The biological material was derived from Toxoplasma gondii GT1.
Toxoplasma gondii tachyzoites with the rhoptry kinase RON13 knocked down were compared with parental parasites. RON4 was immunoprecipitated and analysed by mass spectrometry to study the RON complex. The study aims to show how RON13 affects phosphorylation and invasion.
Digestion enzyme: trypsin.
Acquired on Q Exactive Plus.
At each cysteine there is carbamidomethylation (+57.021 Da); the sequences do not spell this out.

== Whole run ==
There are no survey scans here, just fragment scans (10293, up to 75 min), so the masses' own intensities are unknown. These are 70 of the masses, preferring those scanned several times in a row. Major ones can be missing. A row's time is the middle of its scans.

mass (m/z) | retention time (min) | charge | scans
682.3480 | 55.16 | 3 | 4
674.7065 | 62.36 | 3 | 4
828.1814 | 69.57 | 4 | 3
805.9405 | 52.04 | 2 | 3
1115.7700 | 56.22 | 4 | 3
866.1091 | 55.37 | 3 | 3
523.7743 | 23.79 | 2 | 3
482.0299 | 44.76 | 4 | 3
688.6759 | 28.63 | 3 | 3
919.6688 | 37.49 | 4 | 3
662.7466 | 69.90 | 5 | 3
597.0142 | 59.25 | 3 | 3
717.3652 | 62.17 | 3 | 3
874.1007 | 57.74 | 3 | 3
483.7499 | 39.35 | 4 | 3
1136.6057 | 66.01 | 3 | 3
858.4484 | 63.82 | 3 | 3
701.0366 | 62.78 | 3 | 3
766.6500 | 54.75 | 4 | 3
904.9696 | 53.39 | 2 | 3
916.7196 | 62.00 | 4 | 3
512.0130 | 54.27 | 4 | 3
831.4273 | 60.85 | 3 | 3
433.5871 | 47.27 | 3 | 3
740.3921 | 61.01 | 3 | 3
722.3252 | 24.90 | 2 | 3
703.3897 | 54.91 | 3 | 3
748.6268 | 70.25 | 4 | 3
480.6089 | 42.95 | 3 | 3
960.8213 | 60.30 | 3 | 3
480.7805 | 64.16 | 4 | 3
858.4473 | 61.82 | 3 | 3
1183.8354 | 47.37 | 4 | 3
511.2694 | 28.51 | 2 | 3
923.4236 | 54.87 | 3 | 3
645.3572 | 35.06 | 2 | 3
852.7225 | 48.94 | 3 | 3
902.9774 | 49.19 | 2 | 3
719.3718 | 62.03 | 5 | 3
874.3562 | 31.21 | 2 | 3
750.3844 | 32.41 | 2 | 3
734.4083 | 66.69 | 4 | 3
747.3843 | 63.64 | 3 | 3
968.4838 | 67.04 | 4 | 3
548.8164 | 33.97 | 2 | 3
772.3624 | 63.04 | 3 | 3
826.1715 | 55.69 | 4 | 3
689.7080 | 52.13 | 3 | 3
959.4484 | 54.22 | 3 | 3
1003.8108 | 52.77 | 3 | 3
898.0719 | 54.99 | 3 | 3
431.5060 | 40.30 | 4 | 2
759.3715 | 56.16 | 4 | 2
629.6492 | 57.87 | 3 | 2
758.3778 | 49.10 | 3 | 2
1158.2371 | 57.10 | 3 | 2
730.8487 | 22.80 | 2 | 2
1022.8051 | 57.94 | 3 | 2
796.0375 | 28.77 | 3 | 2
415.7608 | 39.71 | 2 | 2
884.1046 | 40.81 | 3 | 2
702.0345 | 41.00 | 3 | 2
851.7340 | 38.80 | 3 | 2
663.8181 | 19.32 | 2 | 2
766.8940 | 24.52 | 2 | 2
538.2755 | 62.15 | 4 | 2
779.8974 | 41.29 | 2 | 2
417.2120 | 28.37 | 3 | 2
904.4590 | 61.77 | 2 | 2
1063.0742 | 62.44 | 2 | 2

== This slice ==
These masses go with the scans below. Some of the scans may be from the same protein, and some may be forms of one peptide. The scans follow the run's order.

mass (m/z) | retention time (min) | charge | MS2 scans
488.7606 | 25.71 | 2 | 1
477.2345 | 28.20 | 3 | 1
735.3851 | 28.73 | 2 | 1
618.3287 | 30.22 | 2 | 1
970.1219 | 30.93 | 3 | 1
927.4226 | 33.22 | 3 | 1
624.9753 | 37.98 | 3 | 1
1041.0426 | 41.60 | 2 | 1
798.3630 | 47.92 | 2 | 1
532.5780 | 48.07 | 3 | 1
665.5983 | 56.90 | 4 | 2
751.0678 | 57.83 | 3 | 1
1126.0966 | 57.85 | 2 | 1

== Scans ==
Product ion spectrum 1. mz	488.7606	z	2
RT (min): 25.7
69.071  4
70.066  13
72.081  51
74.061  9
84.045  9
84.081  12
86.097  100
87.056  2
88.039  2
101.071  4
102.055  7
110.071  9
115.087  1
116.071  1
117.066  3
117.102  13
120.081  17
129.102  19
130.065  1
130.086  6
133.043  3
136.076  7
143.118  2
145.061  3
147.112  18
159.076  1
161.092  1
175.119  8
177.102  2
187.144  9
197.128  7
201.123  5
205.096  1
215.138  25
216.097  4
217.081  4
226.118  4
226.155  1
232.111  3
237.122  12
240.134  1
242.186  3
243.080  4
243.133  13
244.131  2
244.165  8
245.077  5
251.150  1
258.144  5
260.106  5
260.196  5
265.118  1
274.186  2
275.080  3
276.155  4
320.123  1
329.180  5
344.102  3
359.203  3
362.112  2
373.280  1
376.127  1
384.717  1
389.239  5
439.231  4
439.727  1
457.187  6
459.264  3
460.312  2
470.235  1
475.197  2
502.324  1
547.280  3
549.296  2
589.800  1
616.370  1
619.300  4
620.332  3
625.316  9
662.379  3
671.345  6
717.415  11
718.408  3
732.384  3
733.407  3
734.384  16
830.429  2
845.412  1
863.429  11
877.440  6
Candidate sequences:
1) IENCSIIK | 0.99
Protein: Nucleoside-triphosphatase 1 (NTP3, Q27893) (or a close relative)
Fragment annotation:
* 86.097 = imm L/I
* 215.138 = a2
* 129.102 = y1-H2O
* 147.112 = y1
* 734.384 = y6
* 243.133 = b2
* 84.081 = imm K-NH3
* 863.429 = y7
* 84.045 = imm E-H2O
* 102.055 = imm E
* 130.086 = y1-NH3
* 329.180 = a3
* 260.196 = y2
* 344.102 = int NCS-H2O
* 133.043 = imm C(cam)
* 242.186 = y2-H2O
* 460.312 = y4
* 475.197 = int NCSI
* 87.056 = imm N
* 362.112 = int NCS
* 845.412 = y7-H2O
* 373.280 = y3

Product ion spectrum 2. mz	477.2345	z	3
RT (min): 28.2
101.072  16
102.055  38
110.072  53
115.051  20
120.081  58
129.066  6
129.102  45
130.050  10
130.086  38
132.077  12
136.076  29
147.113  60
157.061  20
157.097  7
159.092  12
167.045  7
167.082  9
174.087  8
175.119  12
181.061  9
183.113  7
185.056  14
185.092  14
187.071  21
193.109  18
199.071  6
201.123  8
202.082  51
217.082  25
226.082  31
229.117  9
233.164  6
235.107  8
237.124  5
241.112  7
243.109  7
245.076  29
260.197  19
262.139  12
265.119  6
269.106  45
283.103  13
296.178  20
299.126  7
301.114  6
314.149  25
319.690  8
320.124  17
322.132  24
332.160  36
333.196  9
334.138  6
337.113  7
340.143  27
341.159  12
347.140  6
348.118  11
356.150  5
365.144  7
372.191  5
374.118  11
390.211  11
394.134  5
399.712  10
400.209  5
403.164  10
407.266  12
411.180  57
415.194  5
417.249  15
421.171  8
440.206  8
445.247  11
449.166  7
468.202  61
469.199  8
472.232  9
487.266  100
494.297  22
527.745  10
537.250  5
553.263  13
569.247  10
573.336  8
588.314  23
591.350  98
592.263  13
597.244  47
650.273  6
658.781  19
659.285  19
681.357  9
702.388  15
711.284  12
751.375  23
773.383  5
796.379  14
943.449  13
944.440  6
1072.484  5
Candidate sequences:
1) HMAAGENQPSFIK | 0.99
Protein: Nucleoside-triphosphatase 1 (NTP3, Q27893) (or a close relative)
Fragment annotation:
* 591.350 = y5
* 468.202 = b5
* 147.113 = y1
* 120.081 = imm F
* 411.180 = b4
* 110.072 = imm H
* 597.244 = b6
* 269.106 = b2
* 129.102 = y1-H2O
* 102.055 = imm E
* 130.086 = y1-NH3
* 332.160 = int PSF
* 340.143 = b3
* 314.149 = int PSF-H2O
* 322.132 = b3-H2O
* 494.297 = y4
* 296.178 = y5++
* 260.197 = y2
* 101.072 = imm Q
* 702.388 = y6-NH3
* 283.103 = int GEN-H2O
* 407.266 = y3
* 711.284 = b7
* 445.247 = int PSFI
* 569.247 = a6
* 440.206 = a5
* 573.336 = y5-H2O
* 299.126 = b6++
* 241.112 = a2
* 347.140 = b7-H2O++
* 301.114 = int GEN
* 356.150 = b7++

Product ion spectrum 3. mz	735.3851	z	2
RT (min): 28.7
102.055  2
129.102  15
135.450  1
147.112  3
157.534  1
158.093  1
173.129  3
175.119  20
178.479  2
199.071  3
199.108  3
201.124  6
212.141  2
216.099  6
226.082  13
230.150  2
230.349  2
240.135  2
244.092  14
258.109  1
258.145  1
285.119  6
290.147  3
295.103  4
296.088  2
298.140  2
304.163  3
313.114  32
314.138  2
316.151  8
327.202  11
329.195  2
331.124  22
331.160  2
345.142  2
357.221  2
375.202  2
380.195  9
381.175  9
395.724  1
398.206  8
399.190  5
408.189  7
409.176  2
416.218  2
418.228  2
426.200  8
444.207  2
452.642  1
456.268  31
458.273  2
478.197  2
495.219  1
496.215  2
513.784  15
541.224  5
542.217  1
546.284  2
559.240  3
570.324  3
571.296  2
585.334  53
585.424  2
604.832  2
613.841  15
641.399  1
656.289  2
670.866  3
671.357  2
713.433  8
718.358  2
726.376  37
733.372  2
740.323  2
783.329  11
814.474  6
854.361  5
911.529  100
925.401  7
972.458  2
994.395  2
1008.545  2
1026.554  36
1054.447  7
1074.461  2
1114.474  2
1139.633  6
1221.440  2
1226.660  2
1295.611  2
Candidate sequences:
1) ENSIDPTKPLAER | 0.99
Protein: Nucleoside-triphosphatase 1 (NTP3, Q27893) (or a close relative)
Fragment annotation:
* 911.529 = y8
* 585.334 = y5
* 726.376 = prec-H2O++
* 1026.554 = y9
* 313.114 = b3-H2O
* 456.268 = y8++
* 331.124 = b3
* 175.119 = y1
* 613.841 = y11++
* 513.784 = y9++
* 244.092 = b2
* 226.082 = b2-H2O
* 327.202 = int PTK
* 713.433 = y6
* 426.200 = b4-H2O
* 316.151 = int SID
* 1139.633 = y10
* 201.124 = int SI
* 814.474 = y7
* 216.099 = a2
* 541.224 = b5-H2O
* 304.163 = y2
* 559.240 = b5
* 199.108 = int PT
* 670.866 = y12++
* 173.129 = int SI-CO
* 570.324 = y10++
* 1008.545 = y9-H2O
* 102.055 = a1
* 375.202 = y3
* 1226.660 = y11
* 604.832 = y11-H2O++
* 357.221 = y6++
* 656.289 = b6
* 230.150 = int TK
* 740.323 = b7-NH3
* 212.141 = int TK-H2O
* 444.207 = b4
* 298.140 = int SID-H2O
* 542.217 = b5-NH3
* 158.093 = y1-NH3

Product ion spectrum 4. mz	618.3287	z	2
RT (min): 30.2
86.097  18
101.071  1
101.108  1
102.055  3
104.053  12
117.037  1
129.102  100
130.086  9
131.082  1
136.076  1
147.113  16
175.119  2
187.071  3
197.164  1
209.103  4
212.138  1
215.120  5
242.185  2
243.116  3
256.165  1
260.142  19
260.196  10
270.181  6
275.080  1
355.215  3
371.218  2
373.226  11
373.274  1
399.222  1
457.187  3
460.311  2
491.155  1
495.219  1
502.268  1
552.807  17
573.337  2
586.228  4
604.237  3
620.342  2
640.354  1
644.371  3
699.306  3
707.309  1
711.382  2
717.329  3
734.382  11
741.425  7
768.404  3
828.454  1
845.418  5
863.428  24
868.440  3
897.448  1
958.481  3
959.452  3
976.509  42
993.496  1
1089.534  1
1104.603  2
Relative to scan 1, the neutral mass is about 259.14 Da heavier. Shared peaks include that scan's y1, y2, y4, y6 and y7. Shifted by that mass: that scan's b2 to 502.268 (b4 here).
Candidate sequences:
1) MKIENCSIIK | 0.99
Protein: Nucleoside-triphosphatase 1 (NTP3, Q27893) (or a close relative)
Fragment annotation:
* 129.102 = y1-H2O
* 976.509 = y8
* 863.428 = y7
* 260.142 = b2
* 86.097 = imm L/I
* 552.807 = y9++
* 147.113 = y1
* 104.053 = imm M
* 373.226 = b3
* 734.382 = y6
* 260.196 = y2
* 130.086 = y1-NH3
* 845.418 = y7-H2O
* 243.116 = b2-NH3
* 355.215 = b3-H2O
* 102.055 = imm E
* 460.311 = y4
* 1104.603 = y9
* 242.185 = y2-H2O
* 620.342 = y5
* 275.080 = int NC
* 502.268 = b4
* 1089.534 = b9
* 491.155 = int ENCS
* 101.108 = imm K

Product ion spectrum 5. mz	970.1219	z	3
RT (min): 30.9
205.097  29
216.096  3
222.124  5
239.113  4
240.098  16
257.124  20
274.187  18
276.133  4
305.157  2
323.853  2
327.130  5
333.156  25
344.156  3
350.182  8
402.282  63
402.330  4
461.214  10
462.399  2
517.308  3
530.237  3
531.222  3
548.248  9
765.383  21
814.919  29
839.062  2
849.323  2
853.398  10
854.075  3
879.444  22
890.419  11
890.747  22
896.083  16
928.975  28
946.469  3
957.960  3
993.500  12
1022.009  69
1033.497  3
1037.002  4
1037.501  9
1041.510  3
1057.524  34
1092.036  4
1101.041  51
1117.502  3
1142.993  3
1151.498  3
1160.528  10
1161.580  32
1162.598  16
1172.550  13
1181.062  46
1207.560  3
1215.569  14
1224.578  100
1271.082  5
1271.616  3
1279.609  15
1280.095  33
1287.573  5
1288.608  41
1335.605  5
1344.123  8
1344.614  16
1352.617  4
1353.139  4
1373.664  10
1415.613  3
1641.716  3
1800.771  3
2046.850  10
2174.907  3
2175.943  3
Candidate sequences:
1) GFQQSCSAGEVEVRPDGSASVNEDVRK | 0.99
Protein: Nucleoside-triphosphatase 1 (NTP3, Q27893) (or a close relative)
Fragment annotation:
* 1224.578 = y23++
* 1022.009 = y19++
* 402.282 = y3
* 1101.041 = y21++
* 1181.062 = y22++
* 1288.608 = y24++
* 1057.524 = y20++
* 1280.095 = y24-NH3++
* 1161.580 = y11
* 205.097 = b2
* 814.919 = y15++
* 928.975 = y17++
* 333.156 = b3
* 879.444 = y16++
* 765.383 = y14++
* 257.124 = int QQ
* 1344.614 = y25-NH3++ isotope
* 1279.609 = y24-H2O++
* 1215.569 = y23-H2O++
* 1172.550 = y22-NH3++
* 993.500 = y18++
* 461.214 = b4
* 1373.664 = y13
* 548.248 = b5
* 1344.123 = y25-NH3++
* 1352.617 = y25++
* 276.133 = int FQ
* 1092.036 = y21-H2O++
* 530.237 = b5-H2O
* 517.308 = y4
* 531.222 = b5-NH3
* 344.156 = int QQS
* 216.096 = int QS
* 849.323 = b8-NH3
* 305.157 = a3

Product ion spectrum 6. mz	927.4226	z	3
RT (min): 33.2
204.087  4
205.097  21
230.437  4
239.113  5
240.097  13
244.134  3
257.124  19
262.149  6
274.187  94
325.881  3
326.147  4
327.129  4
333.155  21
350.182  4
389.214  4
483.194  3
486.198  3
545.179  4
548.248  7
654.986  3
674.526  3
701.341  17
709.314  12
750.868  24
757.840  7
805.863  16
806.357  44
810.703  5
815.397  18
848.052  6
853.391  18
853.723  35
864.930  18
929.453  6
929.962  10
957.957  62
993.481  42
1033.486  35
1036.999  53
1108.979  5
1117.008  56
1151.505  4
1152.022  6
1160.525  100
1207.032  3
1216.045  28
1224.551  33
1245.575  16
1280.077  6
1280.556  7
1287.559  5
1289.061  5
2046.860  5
Compared with scan 5, the neutral mass is about 128.10 Da lighter. Recurring here: that scan's b2, b3 and b5. Moved by the same mass, divided by the ion's charge: scan 5's y3 to 274.187 (y2 here), y4 to 389.214 (y3 here), y11 to 1033.486 (y10 here), y13 to 1245.575 (y12 here), y14++ to 701.341 (y13++ here).
Candidate sequences:
1) GFQQSCSAGEVEVRPDGSASVNEDVR | 0.99
Protein: Nucleoside-triphosphatase 1 (NTP3, Q27893) (or a close relative)
Fragment annotation:
* 1160.525 = y22++
* 274.187 = y2
* 957.957 = y18++
* 1117.008 = y21++
* 1036.999 = y20++
* 993.481 = y19++
* 1033.486 = y10
* 1224.551 = y23++
* 1216.045 = y23-NH3++
* 750.868 = y14++
* 333.155 = b3
* 205.097 = b2
* 257.124 = int QQ
* 864.930 = y16++
* 815.397 = y15++
* 701.341 = y13++
* 1245.575 = y12
* 929.962 = y17++ isotope
* 548.248 = b5
* 1280.077 = y24-NH3++
* 929.453 = y17++
* 1152.022 = y22-NH3++
* 389.214 = y3
* 1151.505 = y22-H2O++

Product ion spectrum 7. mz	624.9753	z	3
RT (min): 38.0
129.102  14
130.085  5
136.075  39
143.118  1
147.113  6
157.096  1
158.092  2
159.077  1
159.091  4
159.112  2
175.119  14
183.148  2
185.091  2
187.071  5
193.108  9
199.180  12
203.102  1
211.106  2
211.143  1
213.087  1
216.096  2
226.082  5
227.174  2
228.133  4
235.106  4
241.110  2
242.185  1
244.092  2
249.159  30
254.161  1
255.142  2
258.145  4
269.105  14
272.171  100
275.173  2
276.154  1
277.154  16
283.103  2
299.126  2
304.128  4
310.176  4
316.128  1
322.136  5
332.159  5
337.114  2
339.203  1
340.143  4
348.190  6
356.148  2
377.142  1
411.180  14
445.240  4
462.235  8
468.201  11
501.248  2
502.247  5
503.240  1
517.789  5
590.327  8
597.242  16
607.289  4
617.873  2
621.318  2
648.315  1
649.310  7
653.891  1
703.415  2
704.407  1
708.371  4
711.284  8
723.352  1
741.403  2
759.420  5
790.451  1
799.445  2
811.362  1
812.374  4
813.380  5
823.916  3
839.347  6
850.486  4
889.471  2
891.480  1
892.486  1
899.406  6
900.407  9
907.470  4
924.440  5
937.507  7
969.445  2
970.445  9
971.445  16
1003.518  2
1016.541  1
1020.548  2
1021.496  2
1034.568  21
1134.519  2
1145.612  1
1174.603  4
Relative to scan 2, the neutral mass is about 443.22 Da heavier. Shared peaks include scan 2's b3, b4, b5, b6, b6++, b7, b7++ and y1. Moved by the same mass, divided by the ion's charge: that scan's y2 to 703.415 (y5 here), y3 to 850.486 (y6 here), y4 to 937.507 (y7 here), y5 to 1034.568 (y8 here), y5++ to 517.789 (y8++ here).
Candidate sequences:
1) HMAAGENQPSFIKWEK | 0.99
Protein: Nucleoside-triphosphatase 1 (NTP3, Q27893) (or a close relative)
Fragment annotation:
* 1034.568 = y8
* 597.242 = b6
* 269.105 = b2
* 411.180 = b4
* 129.102 = y1-H2O
* 468.201 = b5
* 462.235 = y3
* 590.327 = y4
* 711.284 = b7
* 937.507 = y7
* 147.113 = y1
* 839.347 = b8
* 348.190 = int SFI
* 322.136 = b3-H2O
* 332.159 = int PSF
* 517.789 = y8++
* 759.420 = int PSFIKW
* 130.085 = y1-NH3
* 340.143 = b3
* 159.091 = imm W
* 850.486 = y6
* 258.145 = y2-H2O
* 356.148 = b7++
* 241.110 = a2
* 703.415 = y5
* 299.126 = b6++
* 276.154 = y2
* 723.352 = y12-NH3++
* 1016.541 = y8-H2O
* 1145.612 = y9-NH3

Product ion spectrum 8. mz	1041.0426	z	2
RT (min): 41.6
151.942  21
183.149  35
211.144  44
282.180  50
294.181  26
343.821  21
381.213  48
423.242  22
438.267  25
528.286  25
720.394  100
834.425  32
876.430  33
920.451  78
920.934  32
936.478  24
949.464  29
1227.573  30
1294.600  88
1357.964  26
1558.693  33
Candidate sequences:
1) LKPLATYCSVNNPEISFK | 0.90
Protein: Nucleoside-triphosphatase 1 (NTP3, Q27893) (or a close relative)
Fragment annotation:
* 720.394 = y6
* 1294.600 = y11
* 920.451 = y16++
* 282.180 = int PLA
* 381.213 = y3
* 211.144 = int PL
* 183.149 = int PL-CO
* 1558.693 = y13
* 834.425 = y7
* 294.181 = y2

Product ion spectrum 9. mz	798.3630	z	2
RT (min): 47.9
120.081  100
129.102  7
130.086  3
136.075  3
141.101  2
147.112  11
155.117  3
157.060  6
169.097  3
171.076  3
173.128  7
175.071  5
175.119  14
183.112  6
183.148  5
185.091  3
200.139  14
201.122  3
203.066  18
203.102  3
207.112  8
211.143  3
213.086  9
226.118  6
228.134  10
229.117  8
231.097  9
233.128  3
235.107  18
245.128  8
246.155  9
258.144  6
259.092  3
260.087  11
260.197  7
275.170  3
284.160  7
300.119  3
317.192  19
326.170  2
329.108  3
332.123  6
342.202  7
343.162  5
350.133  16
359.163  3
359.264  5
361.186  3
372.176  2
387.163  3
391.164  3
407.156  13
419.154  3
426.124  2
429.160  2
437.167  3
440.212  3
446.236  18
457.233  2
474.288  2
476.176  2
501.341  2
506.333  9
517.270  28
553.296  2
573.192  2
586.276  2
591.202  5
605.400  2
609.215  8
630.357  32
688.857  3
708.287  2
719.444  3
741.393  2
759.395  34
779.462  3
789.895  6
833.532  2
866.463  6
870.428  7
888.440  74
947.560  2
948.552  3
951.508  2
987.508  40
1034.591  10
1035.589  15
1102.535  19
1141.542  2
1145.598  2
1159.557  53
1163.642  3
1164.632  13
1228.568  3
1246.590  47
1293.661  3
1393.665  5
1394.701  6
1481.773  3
Candidate sequences:
1) SDFSGDVEELAEAAR | 0.99
Protein: Nucleoside-triphosphatase 1 (NTP3, Q27893) (or a close relative)
Fragment annotation:
* 120.081 = imm F
* 888.440 = y8
* 1159.557 = y11
* 1246.590 = y12
* 987.508 = y9
* 759.395 = y7
* 630.357 = y6
* 517.270 = y5
* 1102.535 = y10
* 317.192 = y3
* 235.107 = int FS
* 446.236 = y4
* 203.066 = b2
* 350.133 = b3
* 175.119 = y1
* 407.156 = int DFSG
* 260.087 = int SGD
* 231.097 = int EE-CO
* 246.155 = y2
* 207.112 = int FS-CO
* 609.215 = b6
* 229.117 = int VE
* 870.428 = y8-H2O
* 332.123 = b3-H2O
* 591.202 = b6-H2O
* 1393.665 = y13
* 175.071 = a2
* 437.167 = b4
* 201.122 = int VE-CO
* 1228.568 = y12-H2O
* 419.154 = b4-H2O
* 259.092 = int EE
* 741.393 = y7-H2O
* 1141.542 = y11-H2O
* 476.176 = b5-H2O
* 372.176 = int EEL
* 708.287 = b7
Another precursor seems to contribute: NIDPLPYPAGSSGPSASYDLIQK (3+), giving y1 147.112, b2 228.134, y2 275.170, b3 343.162, b4 440.212, y4 501.341, b5 553.296, y7 866.463

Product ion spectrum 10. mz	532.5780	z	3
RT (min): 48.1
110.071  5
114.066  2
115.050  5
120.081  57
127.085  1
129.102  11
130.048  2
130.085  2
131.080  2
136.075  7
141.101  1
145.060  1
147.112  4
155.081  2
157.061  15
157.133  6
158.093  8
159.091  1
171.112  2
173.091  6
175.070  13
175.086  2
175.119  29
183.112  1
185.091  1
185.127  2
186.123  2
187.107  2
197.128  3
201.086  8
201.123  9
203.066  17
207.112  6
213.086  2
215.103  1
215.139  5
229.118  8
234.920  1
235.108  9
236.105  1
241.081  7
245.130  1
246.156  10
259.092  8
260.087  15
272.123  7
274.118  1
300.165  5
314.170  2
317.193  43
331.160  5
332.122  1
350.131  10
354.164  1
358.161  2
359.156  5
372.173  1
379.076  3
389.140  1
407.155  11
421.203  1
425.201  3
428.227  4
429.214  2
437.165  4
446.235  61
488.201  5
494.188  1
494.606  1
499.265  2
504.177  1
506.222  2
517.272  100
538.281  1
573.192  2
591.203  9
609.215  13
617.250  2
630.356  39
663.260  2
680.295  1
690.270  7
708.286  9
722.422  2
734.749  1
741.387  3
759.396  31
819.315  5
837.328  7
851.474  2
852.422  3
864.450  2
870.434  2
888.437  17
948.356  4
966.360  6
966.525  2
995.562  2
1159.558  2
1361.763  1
The same neutral mass as scan 9, at another charge and at about the same time. Recurring here: scan 9's y2, y3, y4, y5, y6, y7, y8 and y11.
Candidate sequences:
1) SDFSGDVEELAEAAR | 0.99
Protein: Nucleoside-triphosphatase 1 (NTP3, Q27893) (or a close relative)
Fragment annotation:
* 517.272 = y5
* 446.235 = y4
* 120.081 = imm F
* 317.193 = y3
* 630.356 = y6
* 759.396 = y7
* 175.119 = y1
* 203.066 = b2
* 888.437 = y8
* 260.087 = int SGD
* 609.215 = b6
* 175.070 = a2
* 407.155 = int DFSG
* 246.156 = y2
* 350.131 = b3
* 591.203 = b6-H2O
* 201.123 = int VE-CO
* 235.108 = int FS
* 708.286 = b7
* 201.086 = int AE
* 158.093 = y1-NH3
* 229.118 = int VE
* 259.092 = int EE
* 241.081 = int EE-H2O
* 690.270 = b7-H2O
* 272.123 = int GDV
* 837.328 = b8
* 207.112 = int FS-CO
* 157.133 = int LA-CO
* 966.360 = b9
* 173.091 = int AE-CO
* 359.156 = int SGDV
* 300.165 = y3-NH3
* 819.315 = b8-H2O
* 437.165 = b4
* 948.356 = b9-H2O
* 428.227 = y4-H2O
* 741.387 = y7-H2O
* 499.265 = y5-H2O
* 185.127 = int LA
* 187.107 = int DV-CO
* 870.434 = y8-H2O
* 1159.558 = y11
* 429.214 = y4-NH3
* 314.170 = int ELA
* 358.161 = int VEE
* 494.188 = b5
* 145.060 = int SG
* 215.103 = int DV
* 354.164 = int EEL-H2O
* 332.122 = b3-H2O
* 372.173 = int EEL

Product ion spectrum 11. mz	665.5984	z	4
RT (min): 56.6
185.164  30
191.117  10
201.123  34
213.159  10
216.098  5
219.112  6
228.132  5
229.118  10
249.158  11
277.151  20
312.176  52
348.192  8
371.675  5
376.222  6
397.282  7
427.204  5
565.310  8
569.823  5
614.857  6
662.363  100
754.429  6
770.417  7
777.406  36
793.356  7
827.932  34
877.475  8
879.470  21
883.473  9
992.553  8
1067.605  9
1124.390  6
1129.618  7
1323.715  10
Candidate sequences:
1) FASSTAPMIVTGGGMLAAINTLKDHR | 0.90
Protein: Nucleoside-triphosphatase 1 (NTP3, Q27893) (or a close relative)
Fragment annotation:
* 312.176 = y2
* 777.406 = y15++
* 827.932 = y16++
* 191.117 = a2
* 1067.605 = y9
* 883.473 = y7
* 877.475 = y17++
* 793.356 = b8
* 219.112 = b2
* 427.204 = y3
* 216.098 = int TGG
* 569.823 = y10++
Another precursor seems to contribute: VLYLALPPHIFAPAAAGFK (3+), giving b2 213.159, b3 376.222, y9 879.470, y10 992.553, y11 1129.618, y13 1323.715

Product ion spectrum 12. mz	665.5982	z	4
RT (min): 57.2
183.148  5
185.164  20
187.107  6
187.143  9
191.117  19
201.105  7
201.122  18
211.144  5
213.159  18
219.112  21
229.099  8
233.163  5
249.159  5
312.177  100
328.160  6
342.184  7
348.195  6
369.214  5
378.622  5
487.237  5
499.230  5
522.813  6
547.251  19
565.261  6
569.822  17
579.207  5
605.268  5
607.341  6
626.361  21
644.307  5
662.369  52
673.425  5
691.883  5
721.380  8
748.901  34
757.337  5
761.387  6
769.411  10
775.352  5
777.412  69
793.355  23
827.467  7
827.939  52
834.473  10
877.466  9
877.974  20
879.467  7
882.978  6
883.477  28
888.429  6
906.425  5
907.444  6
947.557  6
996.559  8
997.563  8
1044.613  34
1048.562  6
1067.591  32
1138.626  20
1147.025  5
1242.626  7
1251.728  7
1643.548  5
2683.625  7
The same precursor as scan 11. The peaks in common include scan 11's b8, y2, y7, y9, y10++, y15++, y16++ and y17++.
Candidate sequences:
1) FASSTAPMIVTGGGMLAAINTLKDHR | 0.99
Protein: Nucleoside-triphosphatase 1 (NTP3, Q27893) (or a close relative)
Fragment annotation:
* 312.177 = y2
* 777.412 = y15++
* 827.939 = y16++
* 748.901 = y14++
* 1067.591 = y9
* 883.477 = y7
* 793.355 = b8
* 219.112 = b2
* 626.361 = y11++
* 185.164 = int IV-CO
* 1138.626 = y10
* 191.117 = a2
* 547.251 = b6-H2O
* 213.159 = int IV
* 201.122 = int VT
* 569.822 = y10++
* 877.466 = y17++
* 997.563 = y8 isotope
* 229.099 = int PM
* 996.559 = y8
* 201.105 = b2-H2O
* 1251.728 = y11
* 342.184 = int PMI
* 888.429 = b9-H2O
* 565.261 = b6
* 775.352 = b8-H2O
* 906.425 = b9
* 691.883 = y12++
* 644.307 = b7-H2O

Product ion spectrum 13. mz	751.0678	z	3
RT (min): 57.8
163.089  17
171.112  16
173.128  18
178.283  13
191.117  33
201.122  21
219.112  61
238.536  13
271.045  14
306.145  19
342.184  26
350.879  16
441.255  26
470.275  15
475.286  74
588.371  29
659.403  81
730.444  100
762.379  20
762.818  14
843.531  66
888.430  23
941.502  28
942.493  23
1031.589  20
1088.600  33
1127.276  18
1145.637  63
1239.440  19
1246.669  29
Compared with scan 12, this peptide measures about 408.18 Da lighter. The peaks in common include that scan's b2. Moved by the same mass: scan 12's y7 to 475.286 (y4 here), y8 to 588.371 (y5 here), y9 to 659.403 (y6 here), y10 to 730.444 (y7 here), y11 to 843.531 (y8 here).
Candidate sequences:
1) FASSTAPMIVTGGGMLAAINTLK | 0.99
Protein: Nucleoside-triphosphatase 1 (NTP3, Q27893) (or a close relative)
Fragment annotation:
* 730.444 = y7
* 659.403 = y6
* 475.286 = y4
* 843.531 = y8
* 1145.637 = y12
* 219.112 = b2
* 1088.600 = y11
* 191.117 = a2
* 1246.669 = y13
* 588.371 = y5
* 342.184 = int PMI
* 441.255 = int PMIV
* 888.430 = b9-H2O
* 201.122 = int VT
* 1031.589 = y10
* 306.145 = b3
* 173.128 = int VT-CO

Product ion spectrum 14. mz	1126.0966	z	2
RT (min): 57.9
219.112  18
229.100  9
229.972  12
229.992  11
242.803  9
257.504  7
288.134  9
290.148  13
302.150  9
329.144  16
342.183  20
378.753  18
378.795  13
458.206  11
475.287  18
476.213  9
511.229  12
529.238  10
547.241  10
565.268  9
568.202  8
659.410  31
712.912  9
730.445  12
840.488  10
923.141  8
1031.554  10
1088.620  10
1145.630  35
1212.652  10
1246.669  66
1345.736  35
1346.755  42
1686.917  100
Same neutral mass as scan 13, at another charge and at about the same time. The peaks in common include that scan's b2, y4, y6, y7, y11, y12 and y13.
Candidate sequences:
1) FASSTAPMIVTGGGMLAAINTLK | 0.90
Protein: Nucleoside-triphosphatase 1 (NTP3, Q27893) (or a close relative)
Fragment annotation:
* 1686.917 = y17
* 1246.669 = y13
* 1345.736 = y14
* 1145.630 = y12
* 659.410 = y6
* 342.183 = int PMI
* 219.112 = b2
* 475.287 = y4
* 730.445 = y7
* 1088.620 = y11
* 547.241 = b6-H2O
* 302.150 = int GML
* 229.100 = int PM
* 565.268 = b6
* 288.134 = b3-H2O
* 476.213 = b5-H2O

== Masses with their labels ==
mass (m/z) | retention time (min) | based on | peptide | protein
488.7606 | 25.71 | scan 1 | IENCSIIK | NTP3 (or a close relative)
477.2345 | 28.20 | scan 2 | HMAAGENQPSFIK | NTP3 (or a close relative)
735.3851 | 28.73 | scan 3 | ENSIDPTKPLAER | NTP3 (or a close relative)
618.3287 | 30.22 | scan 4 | MKIENCSIIK | NTP3 (or a close relative)
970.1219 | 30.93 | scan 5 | GFQQSCSAGEVEVRPDGSASVNEDVRK | NTP3 (or a close relative)
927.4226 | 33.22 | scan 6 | GFQQSCSAGEVEVRPDGSASVNEDVR | NTP3 (or a close relative)
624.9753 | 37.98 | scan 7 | HMAAGENQPSFIKWEK | NTP3 (or a close relative)
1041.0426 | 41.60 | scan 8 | LKPLATYCSVNNPEISFK | NTP3 (or a close relative)
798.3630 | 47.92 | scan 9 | SDFSGDVEELAEAAR | NTP3 (or a close relative)
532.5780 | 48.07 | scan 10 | SDFSGDVEELAEAAR | NTP3 (or a close relative)
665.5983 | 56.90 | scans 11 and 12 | FASSTAPMIVTGGGMLAAINTLKDHR | NTP3 (or a close relative)
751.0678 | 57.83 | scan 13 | FASSTAPMIVTGGGMLAAINTLK | NTP3 (or a close relative)
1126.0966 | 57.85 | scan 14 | FASSTAPMIVTGGGMLAAINTLK | NTP3 (or a close relative)

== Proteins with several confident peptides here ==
- Scans 1, 2, 3, 4, 5, 6, 7, 8, 9, 10, 11, 12, 13 and 14: 11 peptides of Nucleoside-triphosphatase 1 (NTP3, Q27893). These scans cover residues 360-386, 389-406, 415-437, 480-505, 509-523 and 570-585 of its 628 residues. Each could also come from a close relative.